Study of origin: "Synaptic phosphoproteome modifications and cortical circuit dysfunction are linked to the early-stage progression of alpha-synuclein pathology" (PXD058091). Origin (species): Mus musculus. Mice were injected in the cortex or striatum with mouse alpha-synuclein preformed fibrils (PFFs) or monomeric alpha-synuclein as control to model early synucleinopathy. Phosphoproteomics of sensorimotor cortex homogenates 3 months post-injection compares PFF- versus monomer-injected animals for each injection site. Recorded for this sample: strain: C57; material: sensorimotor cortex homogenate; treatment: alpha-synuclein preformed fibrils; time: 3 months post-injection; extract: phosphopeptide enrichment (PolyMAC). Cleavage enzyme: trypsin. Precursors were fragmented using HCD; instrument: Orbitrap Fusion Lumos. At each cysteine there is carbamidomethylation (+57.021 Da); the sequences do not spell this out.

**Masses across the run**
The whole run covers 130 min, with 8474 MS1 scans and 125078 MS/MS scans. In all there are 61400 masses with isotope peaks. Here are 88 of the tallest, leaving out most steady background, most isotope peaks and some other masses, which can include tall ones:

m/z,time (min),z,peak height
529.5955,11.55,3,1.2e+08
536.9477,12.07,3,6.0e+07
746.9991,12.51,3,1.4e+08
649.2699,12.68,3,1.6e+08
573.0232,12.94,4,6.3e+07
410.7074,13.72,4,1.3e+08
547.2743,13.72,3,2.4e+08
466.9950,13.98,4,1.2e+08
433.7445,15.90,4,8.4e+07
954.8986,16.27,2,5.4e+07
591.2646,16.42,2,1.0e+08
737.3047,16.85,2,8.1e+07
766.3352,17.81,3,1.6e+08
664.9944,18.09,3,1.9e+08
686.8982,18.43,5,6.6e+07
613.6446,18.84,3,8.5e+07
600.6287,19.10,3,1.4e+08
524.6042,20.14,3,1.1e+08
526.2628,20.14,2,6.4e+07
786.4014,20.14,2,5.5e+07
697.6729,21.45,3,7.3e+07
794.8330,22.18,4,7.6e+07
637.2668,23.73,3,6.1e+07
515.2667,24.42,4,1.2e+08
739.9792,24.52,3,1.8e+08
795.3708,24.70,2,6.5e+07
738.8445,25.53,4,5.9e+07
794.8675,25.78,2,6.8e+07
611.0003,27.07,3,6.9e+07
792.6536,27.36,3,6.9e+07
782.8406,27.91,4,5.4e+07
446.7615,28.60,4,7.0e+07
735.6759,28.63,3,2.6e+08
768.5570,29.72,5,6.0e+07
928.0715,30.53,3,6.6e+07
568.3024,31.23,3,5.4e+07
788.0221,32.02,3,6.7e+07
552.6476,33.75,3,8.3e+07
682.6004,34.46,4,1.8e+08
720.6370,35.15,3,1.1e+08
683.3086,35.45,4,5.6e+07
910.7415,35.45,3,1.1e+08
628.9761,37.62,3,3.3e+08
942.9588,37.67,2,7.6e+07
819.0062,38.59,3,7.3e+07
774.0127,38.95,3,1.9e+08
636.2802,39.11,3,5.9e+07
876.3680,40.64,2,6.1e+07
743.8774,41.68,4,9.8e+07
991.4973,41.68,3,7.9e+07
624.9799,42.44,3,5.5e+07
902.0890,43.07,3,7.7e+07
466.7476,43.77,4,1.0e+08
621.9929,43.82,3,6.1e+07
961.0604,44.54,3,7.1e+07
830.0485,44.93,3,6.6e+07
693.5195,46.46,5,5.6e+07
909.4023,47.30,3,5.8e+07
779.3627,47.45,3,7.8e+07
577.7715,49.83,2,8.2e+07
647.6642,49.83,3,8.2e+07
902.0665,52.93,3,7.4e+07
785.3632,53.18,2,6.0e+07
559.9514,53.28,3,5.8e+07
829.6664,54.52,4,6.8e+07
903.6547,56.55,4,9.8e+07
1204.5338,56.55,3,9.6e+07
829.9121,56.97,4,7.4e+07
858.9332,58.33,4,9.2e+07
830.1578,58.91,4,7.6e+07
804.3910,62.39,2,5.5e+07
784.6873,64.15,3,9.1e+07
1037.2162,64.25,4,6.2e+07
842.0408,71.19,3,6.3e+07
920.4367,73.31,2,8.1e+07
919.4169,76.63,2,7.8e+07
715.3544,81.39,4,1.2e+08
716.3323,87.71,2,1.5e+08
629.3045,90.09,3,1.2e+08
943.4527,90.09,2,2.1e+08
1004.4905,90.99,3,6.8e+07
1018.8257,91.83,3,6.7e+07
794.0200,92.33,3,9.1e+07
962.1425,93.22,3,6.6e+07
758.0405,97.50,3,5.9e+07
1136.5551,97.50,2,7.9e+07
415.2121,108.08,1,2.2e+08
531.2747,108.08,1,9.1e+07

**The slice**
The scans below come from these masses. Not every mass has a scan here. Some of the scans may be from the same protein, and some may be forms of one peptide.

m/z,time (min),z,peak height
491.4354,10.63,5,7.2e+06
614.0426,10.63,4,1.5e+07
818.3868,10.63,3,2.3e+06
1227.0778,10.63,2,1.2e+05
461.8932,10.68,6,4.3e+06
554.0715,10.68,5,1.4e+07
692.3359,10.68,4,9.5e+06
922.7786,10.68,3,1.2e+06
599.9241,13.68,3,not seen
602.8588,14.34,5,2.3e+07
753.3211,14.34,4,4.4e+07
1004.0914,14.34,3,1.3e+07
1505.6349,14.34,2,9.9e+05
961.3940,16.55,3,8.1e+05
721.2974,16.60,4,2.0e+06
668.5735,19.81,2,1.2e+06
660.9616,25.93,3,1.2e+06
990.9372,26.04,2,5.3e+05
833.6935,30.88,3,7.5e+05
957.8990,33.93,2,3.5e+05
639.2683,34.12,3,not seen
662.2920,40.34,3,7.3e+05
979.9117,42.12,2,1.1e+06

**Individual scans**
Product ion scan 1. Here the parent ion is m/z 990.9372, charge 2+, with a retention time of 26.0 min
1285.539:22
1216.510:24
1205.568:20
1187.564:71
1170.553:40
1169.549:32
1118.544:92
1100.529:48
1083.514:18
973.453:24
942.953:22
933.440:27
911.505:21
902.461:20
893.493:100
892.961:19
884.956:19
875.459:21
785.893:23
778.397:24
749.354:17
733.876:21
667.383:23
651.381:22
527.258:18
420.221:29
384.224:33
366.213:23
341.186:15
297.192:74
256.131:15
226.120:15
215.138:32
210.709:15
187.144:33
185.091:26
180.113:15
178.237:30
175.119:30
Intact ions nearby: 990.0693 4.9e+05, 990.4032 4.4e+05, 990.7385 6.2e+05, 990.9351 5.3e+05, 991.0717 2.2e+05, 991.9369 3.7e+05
What each peak is: 175.119 = y1+ | 187.144 = a2+ | 215.138 = b2+ | 297.192 = int(PAK) | 384.224 = int(SPAK) | 420.221 = y4+ | 667.383 = b7-H3PO4+ | 778.397 = y8+ | 1118.544 = y12-H3PO4+ | 1216.510 = y12+ | 1285.539 = y13-H3PO4+
Peptide call: TLSPAKS(+79.97)PSSS(+79.97)TGSIASSR [0.30] / TLS(+79.97)PAKSPSSS(+79.97)TGSIASSR [0.15] / TLSPAKS(+79.97)PSS(+79.97)STGSIASSR [0.10] / TLSPAKS(+79.97)PS(+79.97)SSTGSIASSR [0.10]
The site of the modification is ambiguous.
Protein: Disintegrin and metalloproteinase domain-containing protein 22 (Adam22, Q9R1V6), if the peptide is right

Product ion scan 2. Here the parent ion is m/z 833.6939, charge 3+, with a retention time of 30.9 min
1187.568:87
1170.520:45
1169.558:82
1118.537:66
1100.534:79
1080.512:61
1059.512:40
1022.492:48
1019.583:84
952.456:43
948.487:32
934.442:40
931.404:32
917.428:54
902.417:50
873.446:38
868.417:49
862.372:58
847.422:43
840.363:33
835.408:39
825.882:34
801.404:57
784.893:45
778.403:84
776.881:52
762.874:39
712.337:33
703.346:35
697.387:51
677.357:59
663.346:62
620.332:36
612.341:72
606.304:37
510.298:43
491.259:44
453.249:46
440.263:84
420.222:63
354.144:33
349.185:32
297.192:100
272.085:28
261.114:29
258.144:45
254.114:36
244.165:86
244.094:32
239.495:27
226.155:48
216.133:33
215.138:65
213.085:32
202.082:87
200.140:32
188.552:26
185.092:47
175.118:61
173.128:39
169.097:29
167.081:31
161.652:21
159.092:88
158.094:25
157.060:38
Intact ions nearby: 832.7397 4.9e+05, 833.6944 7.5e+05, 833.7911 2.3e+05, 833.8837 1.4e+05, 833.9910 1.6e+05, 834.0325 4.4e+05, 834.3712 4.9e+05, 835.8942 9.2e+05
What each peak is: 158.094 = y1-NH3+ | 175.118 = y1+ | 202.082 = b2+ | 258.144 = int(GSI) | 261.114 = a3+ | 272.085 = b3-NH3+ | 297.192 = int(PAK) | 349.185 = y3+ | 420.222 = y4+ | 620.332 = y6+ | 677.357 = y7+ | 778.403 = y8+ | 840.363 = y16++ | 847.422 = y9-H3PO4+ | 917.428 = b9+ | 931.404 = y18-H2O++ | 934.442 = y10-H3PO4+ | 1118.537 = y12-H3PO4+
Peptide call: SNSTETLSPAKS(+79.97)PSSS(+79.97)TGSIASSR [0.55] / SNSTETLSPAKS(+79.97)PS(+79.97)SSTGSIASSR [0.15] / SNSTETLSPAKS(+79.97)PSS(+79.97)STGSIASSR [0.05]
The site of the modification is ambiguous.
Protein: Disintegrin and metalloproteinase domain-containing protein 22 (Adam22, Q9R1V6), if the peptide is right

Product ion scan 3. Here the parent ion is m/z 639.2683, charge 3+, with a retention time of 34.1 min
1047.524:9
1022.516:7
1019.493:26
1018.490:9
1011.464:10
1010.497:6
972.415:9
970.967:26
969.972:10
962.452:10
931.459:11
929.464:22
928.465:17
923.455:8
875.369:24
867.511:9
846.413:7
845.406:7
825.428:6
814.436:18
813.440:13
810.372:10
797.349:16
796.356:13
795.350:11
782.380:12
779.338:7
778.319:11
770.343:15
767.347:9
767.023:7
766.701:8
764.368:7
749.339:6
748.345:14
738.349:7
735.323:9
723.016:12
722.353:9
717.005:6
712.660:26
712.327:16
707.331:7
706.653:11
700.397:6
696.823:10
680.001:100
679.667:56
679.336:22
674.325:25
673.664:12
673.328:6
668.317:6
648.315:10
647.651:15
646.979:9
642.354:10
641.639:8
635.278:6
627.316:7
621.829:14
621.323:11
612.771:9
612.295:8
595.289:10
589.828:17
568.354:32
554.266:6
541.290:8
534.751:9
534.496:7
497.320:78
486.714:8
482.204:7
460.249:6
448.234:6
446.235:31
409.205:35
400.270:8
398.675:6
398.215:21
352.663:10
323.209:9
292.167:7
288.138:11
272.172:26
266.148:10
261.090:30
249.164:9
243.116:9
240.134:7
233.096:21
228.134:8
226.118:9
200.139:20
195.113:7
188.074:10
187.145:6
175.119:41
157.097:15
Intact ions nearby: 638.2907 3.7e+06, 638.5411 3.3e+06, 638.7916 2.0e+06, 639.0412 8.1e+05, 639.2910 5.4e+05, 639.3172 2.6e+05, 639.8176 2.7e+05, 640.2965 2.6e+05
What each peak is: 175.119 = y1+ | 446.235 = y4+ | 486.714 = y9++ | 748.345 = b8-H3PO4+ | 778.319 = y7+ | 845.406 = b9-H3PO4+ | 846.413 = b9-H3PO4+ isotope | 875.369 = y8+ | 972.415 = y9+
Peptide call: LPGPCPGS(+79.97)PPPCGDPSSR selected as M+1 [0.90]
Protein: Calcium binding protein 1 (Cabp1, D3Z1M4)

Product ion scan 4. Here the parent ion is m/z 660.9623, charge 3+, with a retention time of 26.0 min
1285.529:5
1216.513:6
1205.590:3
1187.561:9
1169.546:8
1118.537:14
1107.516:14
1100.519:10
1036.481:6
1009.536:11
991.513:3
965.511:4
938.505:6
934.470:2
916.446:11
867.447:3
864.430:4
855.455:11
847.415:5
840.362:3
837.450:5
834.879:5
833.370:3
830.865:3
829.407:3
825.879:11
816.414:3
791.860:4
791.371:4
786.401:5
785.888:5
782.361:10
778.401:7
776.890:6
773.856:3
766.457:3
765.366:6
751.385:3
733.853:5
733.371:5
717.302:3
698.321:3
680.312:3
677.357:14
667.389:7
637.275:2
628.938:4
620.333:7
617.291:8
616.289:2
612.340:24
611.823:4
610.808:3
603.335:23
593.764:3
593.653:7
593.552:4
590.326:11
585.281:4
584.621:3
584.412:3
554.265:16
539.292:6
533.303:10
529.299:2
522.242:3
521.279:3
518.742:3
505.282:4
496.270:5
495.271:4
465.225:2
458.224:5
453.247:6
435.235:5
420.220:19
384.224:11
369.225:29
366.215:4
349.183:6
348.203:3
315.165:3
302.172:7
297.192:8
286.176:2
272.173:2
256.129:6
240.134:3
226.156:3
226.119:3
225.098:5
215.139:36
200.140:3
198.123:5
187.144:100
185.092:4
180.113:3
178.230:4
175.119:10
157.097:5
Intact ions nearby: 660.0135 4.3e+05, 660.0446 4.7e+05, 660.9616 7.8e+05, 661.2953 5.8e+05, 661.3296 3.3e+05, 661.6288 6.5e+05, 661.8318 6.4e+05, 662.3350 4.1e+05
What each peak is: 175.119 = y1+ | 187.144 = a2+ | 215.139 = b2+ | 256.129 = int(SPA) | 297.192 = int(PAK) | 302.172 = b3+ | 349.183 = y3+ | 384.224 = int(SPAK) | 420.220 = y4+ | 518.742 = b10++ | 533.303 = y5+ | 620.333 = y6+ | 667.389 = b7-H3PO4+ | 677.357 = y7+ | 765.366 = b7+ | 778.401 = y8+ | 791.371 = y16-H3PO4++ | 834.879 = y17-H3PO4++ | 840.362 = y16++ | 847.415 = y9-H3PO4+ | 934.470 = y10-H3PO4+ | 938.505 = b10-H3PO4+ | 1036.481 = b10+ | 1118.537 = y12-H3PO4+ | 1216.513 = y12+ | 1285.529 = y13-H3PO4+
Peptide call: TLSPAKS(+79.97)PSSS(+79.97)TGSIASSR [0.75] / TLSPAKS(+79.97)PSS(+79.97)STGSIASSR [0.05] / TLS(+79.97)PAKSPSSS(+79.97)TGSIASSR [0.05]
The site of the modification is ambiguous.
Protein: Disintegrin and metalloproteinase domain-containing protein 22 (Adam22, Q9R1V6)

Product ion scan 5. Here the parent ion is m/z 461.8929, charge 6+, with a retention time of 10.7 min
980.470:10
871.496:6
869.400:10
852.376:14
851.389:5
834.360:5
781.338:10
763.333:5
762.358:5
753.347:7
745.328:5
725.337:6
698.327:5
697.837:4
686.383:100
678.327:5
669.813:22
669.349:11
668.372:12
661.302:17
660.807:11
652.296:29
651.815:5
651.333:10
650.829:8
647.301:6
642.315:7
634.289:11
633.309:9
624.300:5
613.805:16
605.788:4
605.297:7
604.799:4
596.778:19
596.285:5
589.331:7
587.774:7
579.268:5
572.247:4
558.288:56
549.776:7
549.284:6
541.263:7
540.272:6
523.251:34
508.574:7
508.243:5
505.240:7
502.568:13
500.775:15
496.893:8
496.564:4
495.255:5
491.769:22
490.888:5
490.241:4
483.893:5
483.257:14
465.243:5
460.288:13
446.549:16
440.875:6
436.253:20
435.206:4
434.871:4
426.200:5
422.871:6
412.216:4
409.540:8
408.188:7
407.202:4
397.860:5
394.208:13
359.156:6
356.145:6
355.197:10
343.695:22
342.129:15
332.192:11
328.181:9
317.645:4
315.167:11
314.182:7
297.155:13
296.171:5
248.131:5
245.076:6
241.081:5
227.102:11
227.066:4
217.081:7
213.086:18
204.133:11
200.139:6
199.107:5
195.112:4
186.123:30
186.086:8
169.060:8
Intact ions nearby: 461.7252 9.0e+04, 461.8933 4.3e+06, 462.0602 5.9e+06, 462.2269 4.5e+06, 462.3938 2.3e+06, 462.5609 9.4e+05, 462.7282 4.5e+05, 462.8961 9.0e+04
What each peak is: 169.060 = b2-NH3+ | 186.086 = b2+ | 186.123 = y2-H2O+ | 199.107 = int(PE-CO) | 200.139 = int(AK) | 204.133 = y2+ | 213.086 = int(PD) | 217.081 = int(DE-CO) | 227.066 = int(DE-H2O) | 227.102 = int(PE) | 245.076 = int(DE) | 296.171 = b3-H2O+ | 297.155 = b3-NH3+ | 314.182 = b3+ | 315.167 = y3-NH3+ | 332.192 = y3+ | 342.129 = int(PDE) | 343.695 = y6++ | 355.197 = int(KPE) | 356.145 = int(PEE) | 394.208 = b4-NH3+ | 412.216 = int(GKPE) | 426.200 = b8-H2O++ | 435.206 = b8++ | 436.253 = y8++ | 460.288 = y4+ | 483.257 = int(PEKQ) | 490.241 = b9-H2O++ | 491.769 = y9-H2O++ | 500.775 = y9++ | 508.574 = b14+++ | 523.251 = b5-NH3+ | 540.272 = b5+ | 549.284 = y10-H2O++ | 549.776 = y10-NH3++ | 558.288 = y10++ | 589.331 = y5+ | 596.285 = b11-H2O++ | 596.778 = b11-NH3++ | 605.297 = b11++ | 613.805 = y11-NH3++ | 633.309 = y17+++ | 642.315 = y12-NH3++ | 650.829 = y12++ | 651.333 = y12++ isotope | 652.296 = b6-NH3+ | 660.807 = b12-H2O++ | 661.302 = b12-NH3++ | 668.372 = y6-H2O+ | 669.349 = y6-NH3+ | 669.813 = b12++ | 686.383 = y6+ | 725.337 = b13-NH3++ | 753.347 = b14-H2O++ | 762.358 = b14++ | 781.338 = b7-NH3+ | 851.389 = b8-H2O+ | 852.376 = b8-NH3+ | 869.400 = b8+ | 871.496 = y8+ | 980.470 = b9-NH3+
Peptide call: QGKPEEEAKPDEQGQDEGKPEKQGK [0.99]
Protein: Transcription elongation factor A protein-like 3 (Tceal3, Q8R0A5)

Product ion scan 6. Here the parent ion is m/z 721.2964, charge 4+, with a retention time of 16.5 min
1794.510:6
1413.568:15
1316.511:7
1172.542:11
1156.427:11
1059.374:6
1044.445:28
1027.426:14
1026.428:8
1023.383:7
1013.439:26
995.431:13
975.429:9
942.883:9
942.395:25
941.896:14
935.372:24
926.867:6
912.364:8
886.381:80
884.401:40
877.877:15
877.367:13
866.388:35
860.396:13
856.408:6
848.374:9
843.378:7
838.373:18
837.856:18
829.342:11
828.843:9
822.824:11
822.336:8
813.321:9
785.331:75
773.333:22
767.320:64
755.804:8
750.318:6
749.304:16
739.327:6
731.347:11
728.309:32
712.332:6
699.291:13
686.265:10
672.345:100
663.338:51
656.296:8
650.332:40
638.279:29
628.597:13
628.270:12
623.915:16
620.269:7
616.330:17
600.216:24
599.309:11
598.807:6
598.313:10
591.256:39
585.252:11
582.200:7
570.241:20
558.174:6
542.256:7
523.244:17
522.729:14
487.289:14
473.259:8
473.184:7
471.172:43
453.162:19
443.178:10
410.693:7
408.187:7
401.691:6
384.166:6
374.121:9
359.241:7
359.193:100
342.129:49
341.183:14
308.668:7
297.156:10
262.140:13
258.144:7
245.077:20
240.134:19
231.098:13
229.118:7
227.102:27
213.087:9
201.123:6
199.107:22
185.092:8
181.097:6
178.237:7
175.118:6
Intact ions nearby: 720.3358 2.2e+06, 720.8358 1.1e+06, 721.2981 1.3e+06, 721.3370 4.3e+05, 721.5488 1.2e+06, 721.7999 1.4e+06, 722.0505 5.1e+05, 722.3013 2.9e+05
What each peak is: 185.092 = int(PD-CO) | 199.107 = int(PE-CO) | 201.123 = int(EV-CO) | 213.087 = int(PD) | 227.102 = int(PE) | 229.118 = int(EV) | 240.134 = int(EK-H2O) | 245.077 = int(ED) | 258.144 = int(EK) | 262.140 = y2+ | 297.156 = b3-H2O+ | 308.668 = y5++ | 341.183 = y3-H2O+ | 342.129 = int(PED) | 359.193 = y3+ | 374.121 = int(EDE) | 384.166 = b7-H2O++ | 471.172 = int(PEDE) | 473.184 = int(EDEV) | 487.289 = y4+ | 522.729 = y9-H3PO4++ | 523.244 = b5-H2O+ | 570.241 = int(PEDEV) | 598.313 = y5-H2O+ | 599.309 = y5-NH3+ | 600.216 = int(PEDEE) | 616.330 = y5+ | 620.269 = b11++ | 623.915 = y15+++ | 638.279 = b6-H2O+ | 656.296 = b6+ | 728.309 = int(PEDEEK) | 731.347 = y6+ | 755.804 = y12-H2O++ | 767.320 = b7-H2O+ | 773.333 = y13-H3PO4++ | 785.331 = b7+ | 813.321 = y13-H2O++ | 837.856 = y14-H3PO4++ | 843.378 = y7-NH3+ | 856.408 = a8+ | 860.396 = y7+ | 866.388 = b8-H2O+ | 884.401 = b8+ | 886.381 = y15-H3PO4++ | 926.867 = y15-NH3++ | 935.372 = y15++ | 975.429 = y8+ | 995.431 = b9-H2O+ | 1013.439 = b9+ | 1027.426 = b18-H3PO4++ | 1044.445 = y9-H3PO4+ | 1172.542 = y10-H3PO4+
Peptide call: EGKPEDEVEPEDEEKS(+79.97)DEDEKPDK [0.98]
Protein: Transcription elongation factor A protein-like 3 (Tceal3, Q8R0A5)

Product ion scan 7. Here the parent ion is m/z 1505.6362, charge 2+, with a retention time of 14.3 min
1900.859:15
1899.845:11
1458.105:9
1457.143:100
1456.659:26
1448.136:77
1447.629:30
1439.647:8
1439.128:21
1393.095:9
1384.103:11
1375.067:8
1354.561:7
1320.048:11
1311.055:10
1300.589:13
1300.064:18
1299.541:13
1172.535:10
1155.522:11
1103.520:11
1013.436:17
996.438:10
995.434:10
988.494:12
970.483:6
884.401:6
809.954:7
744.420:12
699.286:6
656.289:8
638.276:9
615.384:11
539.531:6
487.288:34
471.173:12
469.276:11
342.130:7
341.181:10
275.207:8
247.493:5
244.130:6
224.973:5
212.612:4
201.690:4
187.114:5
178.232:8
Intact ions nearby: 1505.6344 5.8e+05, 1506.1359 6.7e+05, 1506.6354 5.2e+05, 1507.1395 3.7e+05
Compared with scan 6, this peptide measures about 128.10 Da heavier. Shared peaks include scan 6's b6+, b8+ and b9+. Moved by the same mass: scan 6's y3+ to 487.288 (y4+ here), y4+ to 615.384 (y5+ here), y5+ to 744.420 (y6+ here), y7+ to 988.494 (y8+ here), y8+ to 1103.520 (y9+ here).
What each peak is: 275.207 = y2+ | 341.181 = int(KPD) | 342.130 = int(PED) | 469.276 = y4-H2O+ | 471.173 = int(PEDE) | 487.288 = y4+ | 615.384 = y5+ | 638.276 = b6-H2O+ | 656.289 = b6+ | 699.286 = int(PEDEVE) | 744.420 = y6+ | 884.401 = b8+ | 970.483 = y8-H2O+ | 988.494 = y8+ | 995.434 = b9-H2O+ | 996.438 = b9-H2O+ isotope | 1013.436 = b9+ | 1103.520 = y9+ | 1172.535 = y10-H3PO4+ | 1354.561 = b12+ | 1456.659 = precursor-H3PO4++ | 1899.845 = y16-H3PO4+ | 1900.859 = y16-H3PO4+ isotope
Peptide call: EGKPEDEVEPEDEEKS(+79.97)DEDEKPDKK [0.99]
Protein: Transcription elongation factor A protein-like 3 (Tceal3, Q8R0A5)

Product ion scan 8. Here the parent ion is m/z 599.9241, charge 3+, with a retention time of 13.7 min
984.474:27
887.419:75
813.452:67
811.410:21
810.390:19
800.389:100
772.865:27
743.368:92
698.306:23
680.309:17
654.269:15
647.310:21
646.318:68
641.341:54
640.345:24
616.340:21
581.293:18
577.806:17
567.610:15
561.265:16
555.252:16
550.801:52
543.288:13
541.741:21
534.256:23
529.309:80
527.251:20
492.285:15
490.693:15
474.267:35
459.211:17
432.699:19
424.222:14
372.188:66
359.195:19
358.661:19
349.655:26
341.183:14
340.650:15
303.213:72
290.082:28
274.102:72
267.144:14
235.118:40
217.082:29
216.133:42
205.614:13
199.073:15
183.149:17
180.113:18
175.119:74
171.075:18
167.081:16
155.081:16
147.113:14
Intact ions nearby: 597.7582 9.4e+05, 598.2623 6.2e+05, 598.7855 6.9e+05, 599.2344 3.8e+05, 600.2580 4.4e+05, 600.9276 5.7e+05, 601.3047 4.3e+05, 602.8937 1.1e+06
What each peak is: 175.119 = y1+ | 235.118 = b2+ | 358.661 = b7-H3PO4++ | 372.188 = y7++ | 459.211 = b4+ | 474.267 = y4+ | 527.251 = y11-H3PO4++ | 646.318 = y6+ | 743.368 = y7+ | 800.389 = y8+ | 887.419 = y9+ | 984.474 = y10+
Peptide call: HPSHSTS(+79.97)PSGPGDEVAR [0.85] / HPSHS(+79.97)TSPSGPGDEVAR [0.05]
The site of the modification is ambiguous.
Protein: Arfaptin-2 (Arfip2, Q8K221)

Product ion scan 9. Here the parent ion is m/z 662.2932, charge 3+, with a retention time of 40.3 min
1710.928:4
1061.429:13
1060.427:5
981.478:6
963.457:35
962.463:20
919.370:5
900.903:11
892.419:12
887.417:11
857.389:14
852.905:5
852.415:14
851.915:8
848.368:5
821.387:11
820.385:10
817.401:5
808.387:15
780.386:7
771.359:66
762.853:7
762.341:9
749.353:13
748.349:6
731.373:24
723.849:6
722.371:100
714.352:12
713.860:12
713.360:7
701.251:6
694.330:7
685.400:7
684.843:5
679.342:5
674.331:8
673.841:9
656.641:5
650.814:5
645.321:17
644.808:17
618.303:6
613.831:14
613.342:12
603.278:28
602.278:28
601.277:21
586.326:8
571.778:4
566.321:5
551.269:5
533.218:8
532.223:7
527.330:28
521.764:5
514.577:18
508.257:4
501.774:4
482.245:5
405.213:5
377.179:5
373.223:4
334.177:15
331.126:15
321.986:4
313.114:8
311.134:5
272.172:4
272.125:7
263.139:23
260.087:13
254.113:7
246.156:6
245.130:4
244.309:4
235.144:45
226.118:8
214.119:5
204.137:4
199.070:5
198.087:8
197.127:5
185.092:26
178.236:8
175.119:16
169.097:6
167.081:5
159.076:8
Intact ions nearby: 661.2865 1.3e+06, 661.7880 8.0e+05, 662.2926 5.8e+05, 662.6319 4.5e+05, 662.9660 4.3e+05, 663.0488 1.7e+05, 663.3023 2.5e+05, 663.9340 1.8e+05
What each peak is: 167.081 = b2-H2O+ | 175.119 = y1+ | 185.092 = b2+ | 246.156 = y2+ | 254.113 = b3-H2O+ | 260.087 = int(SGD) | 272.125 = b3+ | 311.134 = b4-H2O+ | 331.126 = int(ASGD) | 501.774 = y9-H3PO4++ | 527.330 = y5+ | 650.814 = y11++ | 673.841 = y13-H3PO4++ | 694.330 = y6+ | 722.371 = y14-H3PO4++ | 762.341 = y14-H2O++ | 762.853 = y14-NH3++ | 771.359 = y14++ | 808.387 = y16-H3PO4++ | 821.387 = b17-H3PO4++ | 848.368 = y16-H2O++ | 851.915 = y17-H3PO4++ | 852.415 = y17-H3PO4++ isotope | 857.389 = y16++ | 887.417 = y18-H3PO4++ | 900.903 = y17++
Peptide call: (+42.01)-AASGDPGSAESYRS(+79.97)PLAAR [0.85]
Protein: Adenylosuccinate lyase (Adsl, P54822)

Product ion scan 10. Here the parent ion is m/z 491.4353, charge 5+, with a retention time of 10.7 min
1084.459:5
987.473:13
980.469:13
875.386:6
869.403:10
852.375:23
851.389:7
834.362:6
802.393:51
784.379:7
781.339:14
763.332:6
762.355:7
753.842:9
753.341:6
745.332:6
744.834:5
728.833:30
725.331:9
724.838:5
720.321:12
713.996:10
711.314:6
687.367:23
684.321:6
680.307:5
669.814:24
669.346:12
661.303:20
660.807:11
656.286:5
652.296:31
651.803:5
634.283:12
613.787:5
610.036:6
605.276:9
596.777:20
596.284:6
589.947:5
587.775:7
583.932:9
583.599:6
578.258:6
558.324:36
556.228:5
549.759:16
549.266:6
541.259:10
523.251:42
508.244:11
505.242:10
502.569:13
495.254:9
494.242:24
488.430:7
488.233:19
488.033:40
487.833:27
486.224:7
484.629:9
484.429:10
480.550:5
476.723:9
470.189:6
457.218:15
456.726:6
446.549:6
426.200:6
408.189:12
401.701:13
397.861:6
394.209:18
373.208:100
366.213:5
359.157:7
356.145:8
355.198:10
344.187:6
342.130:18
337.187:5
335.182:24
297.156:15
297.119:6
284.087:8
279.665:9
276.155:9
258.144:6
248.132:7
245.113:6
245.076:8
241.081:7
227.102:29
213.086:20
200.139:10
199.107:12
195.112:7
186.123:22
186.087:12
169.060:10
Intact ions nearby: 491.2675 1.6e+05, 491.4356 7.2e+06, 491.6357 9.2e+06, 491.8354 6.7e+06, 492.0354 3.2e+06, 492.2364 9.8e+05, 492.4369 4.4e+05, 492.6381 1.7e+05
Against scan 5, the neutral mass is about 313.17 Da lighter. The peaks in common include that scan's b2+, b8+, b12++ and b14++. Shifted by that mass, divided by the ion's charge: scan 5's y5+ to 276.155 (y2+ here), y6+ to 373.208 (y3+ here), y8+ to 558.324 (y5+ here), y8++ to 279.665 (y5++ here), y9++ to 344.187 (y6++ here).
What each peak is: 169.060 = b2-NH3+ | 186.087 = b2+ | 186.123 = int(GK) | 199.107 = int(PE-CO) | 200.139 = int(AK) | 213.086 = int(PD) | 227.102 = int(PE) | 245.076 = int(DE) | 258.144 = y2-H2O+ | 276.155 = y2+ | 279.665 = y5++ | 297.156 = b3-NH3+ | 335.182 = y6-H2O++ | 342.130 = int(PDE) | 344.187 = y6++ | 355.198 = y3-H2O+ | 356.145 = int(PEE) | 373.208 = y3+ | 394.209 = b4-NH3+ | 401.701 = y7++ | 426.200 = b8-H2O++ | 456.726 = y8-H2O++ | 457.218 = y8-NH3++ | 470.189 = int(PDEQ) | 486.224 = y13+++ | 487.833 = precursor-H2O^5 | 488.033 = precursor-NH3^5 | 488.233 = precursor-NH3^5 isotope | 488.430 = precursor-NH3^5 2nd isotope | 494.242 = y9++ | 523.251 = b5-NH3+ | 549.266 = y10-H2O++ | 549.759 = y10-NH3++ | 556.228 = int(PEEEA) | 558.324 = y5+ | 596.284 = b11-H2O++ | 596.777 = b11-NH3++ | 613.787 = y11-H2O++ | 652.296 = b6-NH3+ | 660.807 = b12-H2O++ | 661.303 = b12-NH3++ | 669.814 = b12++ | 680.307 = y12++ | 684.321 = int(PEEEAK) | 687.367 = y6+ | 713.996 = y19+++ | 720.321 = y13-NH3++ | 724.838 = b13-H2O++ | 725.331 = b13-NH3++ | 728.833 = y13++ | 753.341 = b14-H2O++ | 753.842 = b14-NH3++ | 762.355 = b14++ | 781.339 = b7-NH3+ | 784.379 = y7-H2O+ | 802.393 = y7+ | 851.389 = b8-H2O+ | 852.375 = b8-NH3+ | 869.403 = b8+ | 875.386 = b16-NH3++ | 980.469 = b9-NH3+ | 987.473 = y9+
Peptide call: QGKPEEEAKPDEQGQDEGKPEK [0.99]
Protein: Transcription elongation factor A protein-like 3 (Tceal3, Q8R0A5)

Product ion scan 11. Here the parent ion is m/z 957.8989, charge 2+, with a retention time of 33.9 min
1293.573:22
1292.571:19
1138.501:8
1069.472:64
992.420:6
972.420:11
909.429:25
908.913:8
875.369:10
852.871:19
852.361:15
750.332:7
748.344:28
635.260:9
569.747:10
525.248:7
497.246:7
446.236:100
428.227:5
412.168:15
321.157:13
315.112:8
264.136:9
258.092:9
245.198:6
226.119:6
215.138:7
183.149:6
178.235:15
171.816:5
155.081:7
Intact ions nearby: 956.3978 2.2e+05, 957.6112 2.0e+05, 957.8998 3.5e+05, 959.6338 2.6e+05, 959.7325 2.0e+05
What each peak is: 155.081 = int(PG) | 183.149 = a2+ | 258.092 = int(PC) | 315.112 = int(GPC) | 428.227 = y4-H2O+ | 446.236 = y4+ | 525.248 = b5+ | 569.747 = y11-H3PO4++ | 748.344 = b8-H3PO4+ | 852.361 = y17-H3PO4++ | 852.871 = y17-H3PO4++ isotope | 875.369 = y8+ | 908.913 = precursor-H3PO4++ | 972.420 = y9+ | 1069.472 = y10+ | 1138.501 = y11-H3PO4+ | 1292.571 = y13-H3PO4+ | 1293.573 = y13-H3PO4+ isotope
Peptide call: LPGPCPGS(+79.97)PPPCGDPSSR [0.90]
Protein: Calcium binding protein 1 (Cabp1, D3Z1M4)

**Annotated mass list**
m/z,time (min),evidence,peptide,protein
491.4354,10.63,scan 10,QGKPEEEAKPDEQGQDEGKPEK,Tceal3
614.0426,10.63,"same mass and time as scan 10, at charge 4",QGKPEEEAKPDEQGQDEGKPEK,Tceal3
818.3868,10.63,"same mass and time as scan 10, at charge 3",QGKPEEEAKPDEQGQDEGKPEK,Tceal3
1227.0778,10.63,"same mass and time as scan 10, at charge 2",QGKPEEEAKPDEQGQDEGKPEK,Tceal3
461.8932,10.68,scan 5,QGKPEEEAKPDEQGQDEGKPEKQGK,Tceal3
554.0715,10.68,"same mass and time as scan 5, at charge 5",QGKPEEEAKPDEQGQDEGKPEKQGK,Tceal3
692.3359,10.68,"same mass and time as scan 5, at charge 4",QGKPEEEAKPDEQGQDEGKPEKQGK,Tceal3
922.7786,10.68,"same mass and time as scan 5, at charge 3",QGKPEEEAKPDEQGQDEGKPEKQGK,Tceal3
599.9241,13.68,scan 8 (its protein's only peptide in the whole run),HPSHSTS(+79.97)PSGPGDEVAR (site uncertain),Arfip2 (rests on one peptide)
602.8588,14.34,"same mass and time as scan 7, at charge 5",EGKPEDEVEPEDEEKS(+79.97)DEDEKPDKK,Tceal3
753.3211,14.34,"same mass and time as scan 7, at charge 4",EGKPEDEVEPEDEEKS(+79.97)DEDEKPDKK,Tceal3
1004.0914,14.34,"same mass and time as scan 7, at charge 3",EGKPEDEVEPEDEEKS(+79.97)DEDEKPDKK,Tceal3
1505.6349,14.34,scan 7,EGKPEDEVEPEDEEKS(+79.97)DEDEKPDKK,Tceal3
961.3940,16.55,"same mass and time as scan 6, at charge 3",EGKPEDEVEPEDEEKS(+79.97)DEDEKPDK,Tceal3
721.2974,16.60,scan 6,EGKPEDEVEPEDEEKS(+79.97)DEDEKPDK,Tceal3
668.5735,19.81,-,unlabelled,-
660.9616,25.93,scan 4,TLSPAKS(+79.97)PSSS(+79.97)TGSIASSR (site uncertain),Adam22
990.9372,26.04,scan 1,TLSPAKS(+79.97)PSSS(+79.97)TGSIASSR (only a guess),"Adam22, if the peptide is right"
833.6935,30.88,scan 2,SNSTETLSPAKS(+79.97)PSSS(+79.97)TGSIASSR (uncertain),"Adam22, if the peptide is right"
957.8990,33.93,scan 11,LPGPCPGS(+79.97)PPPCGDPSSR,Cabp1
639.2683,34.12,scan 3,LPGPCPGS(+79.97)PPPCGDPSSR selected as M+1,Cabp1
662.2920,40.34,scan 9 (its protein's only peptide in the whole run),(+42.01)-AASGDPGSAESYRS(+79.97)PLAAR,Adsl (rests on one peptide)
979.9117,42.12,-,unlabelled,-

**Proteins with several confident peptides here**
- Scans 5, 6, 7 and 10: 4 peptides of Transcription elongation factor A protein-like 3 (Tceal3, Q8R0A5). These scans cover residues 15-39 and 46-70 of its 200 residues.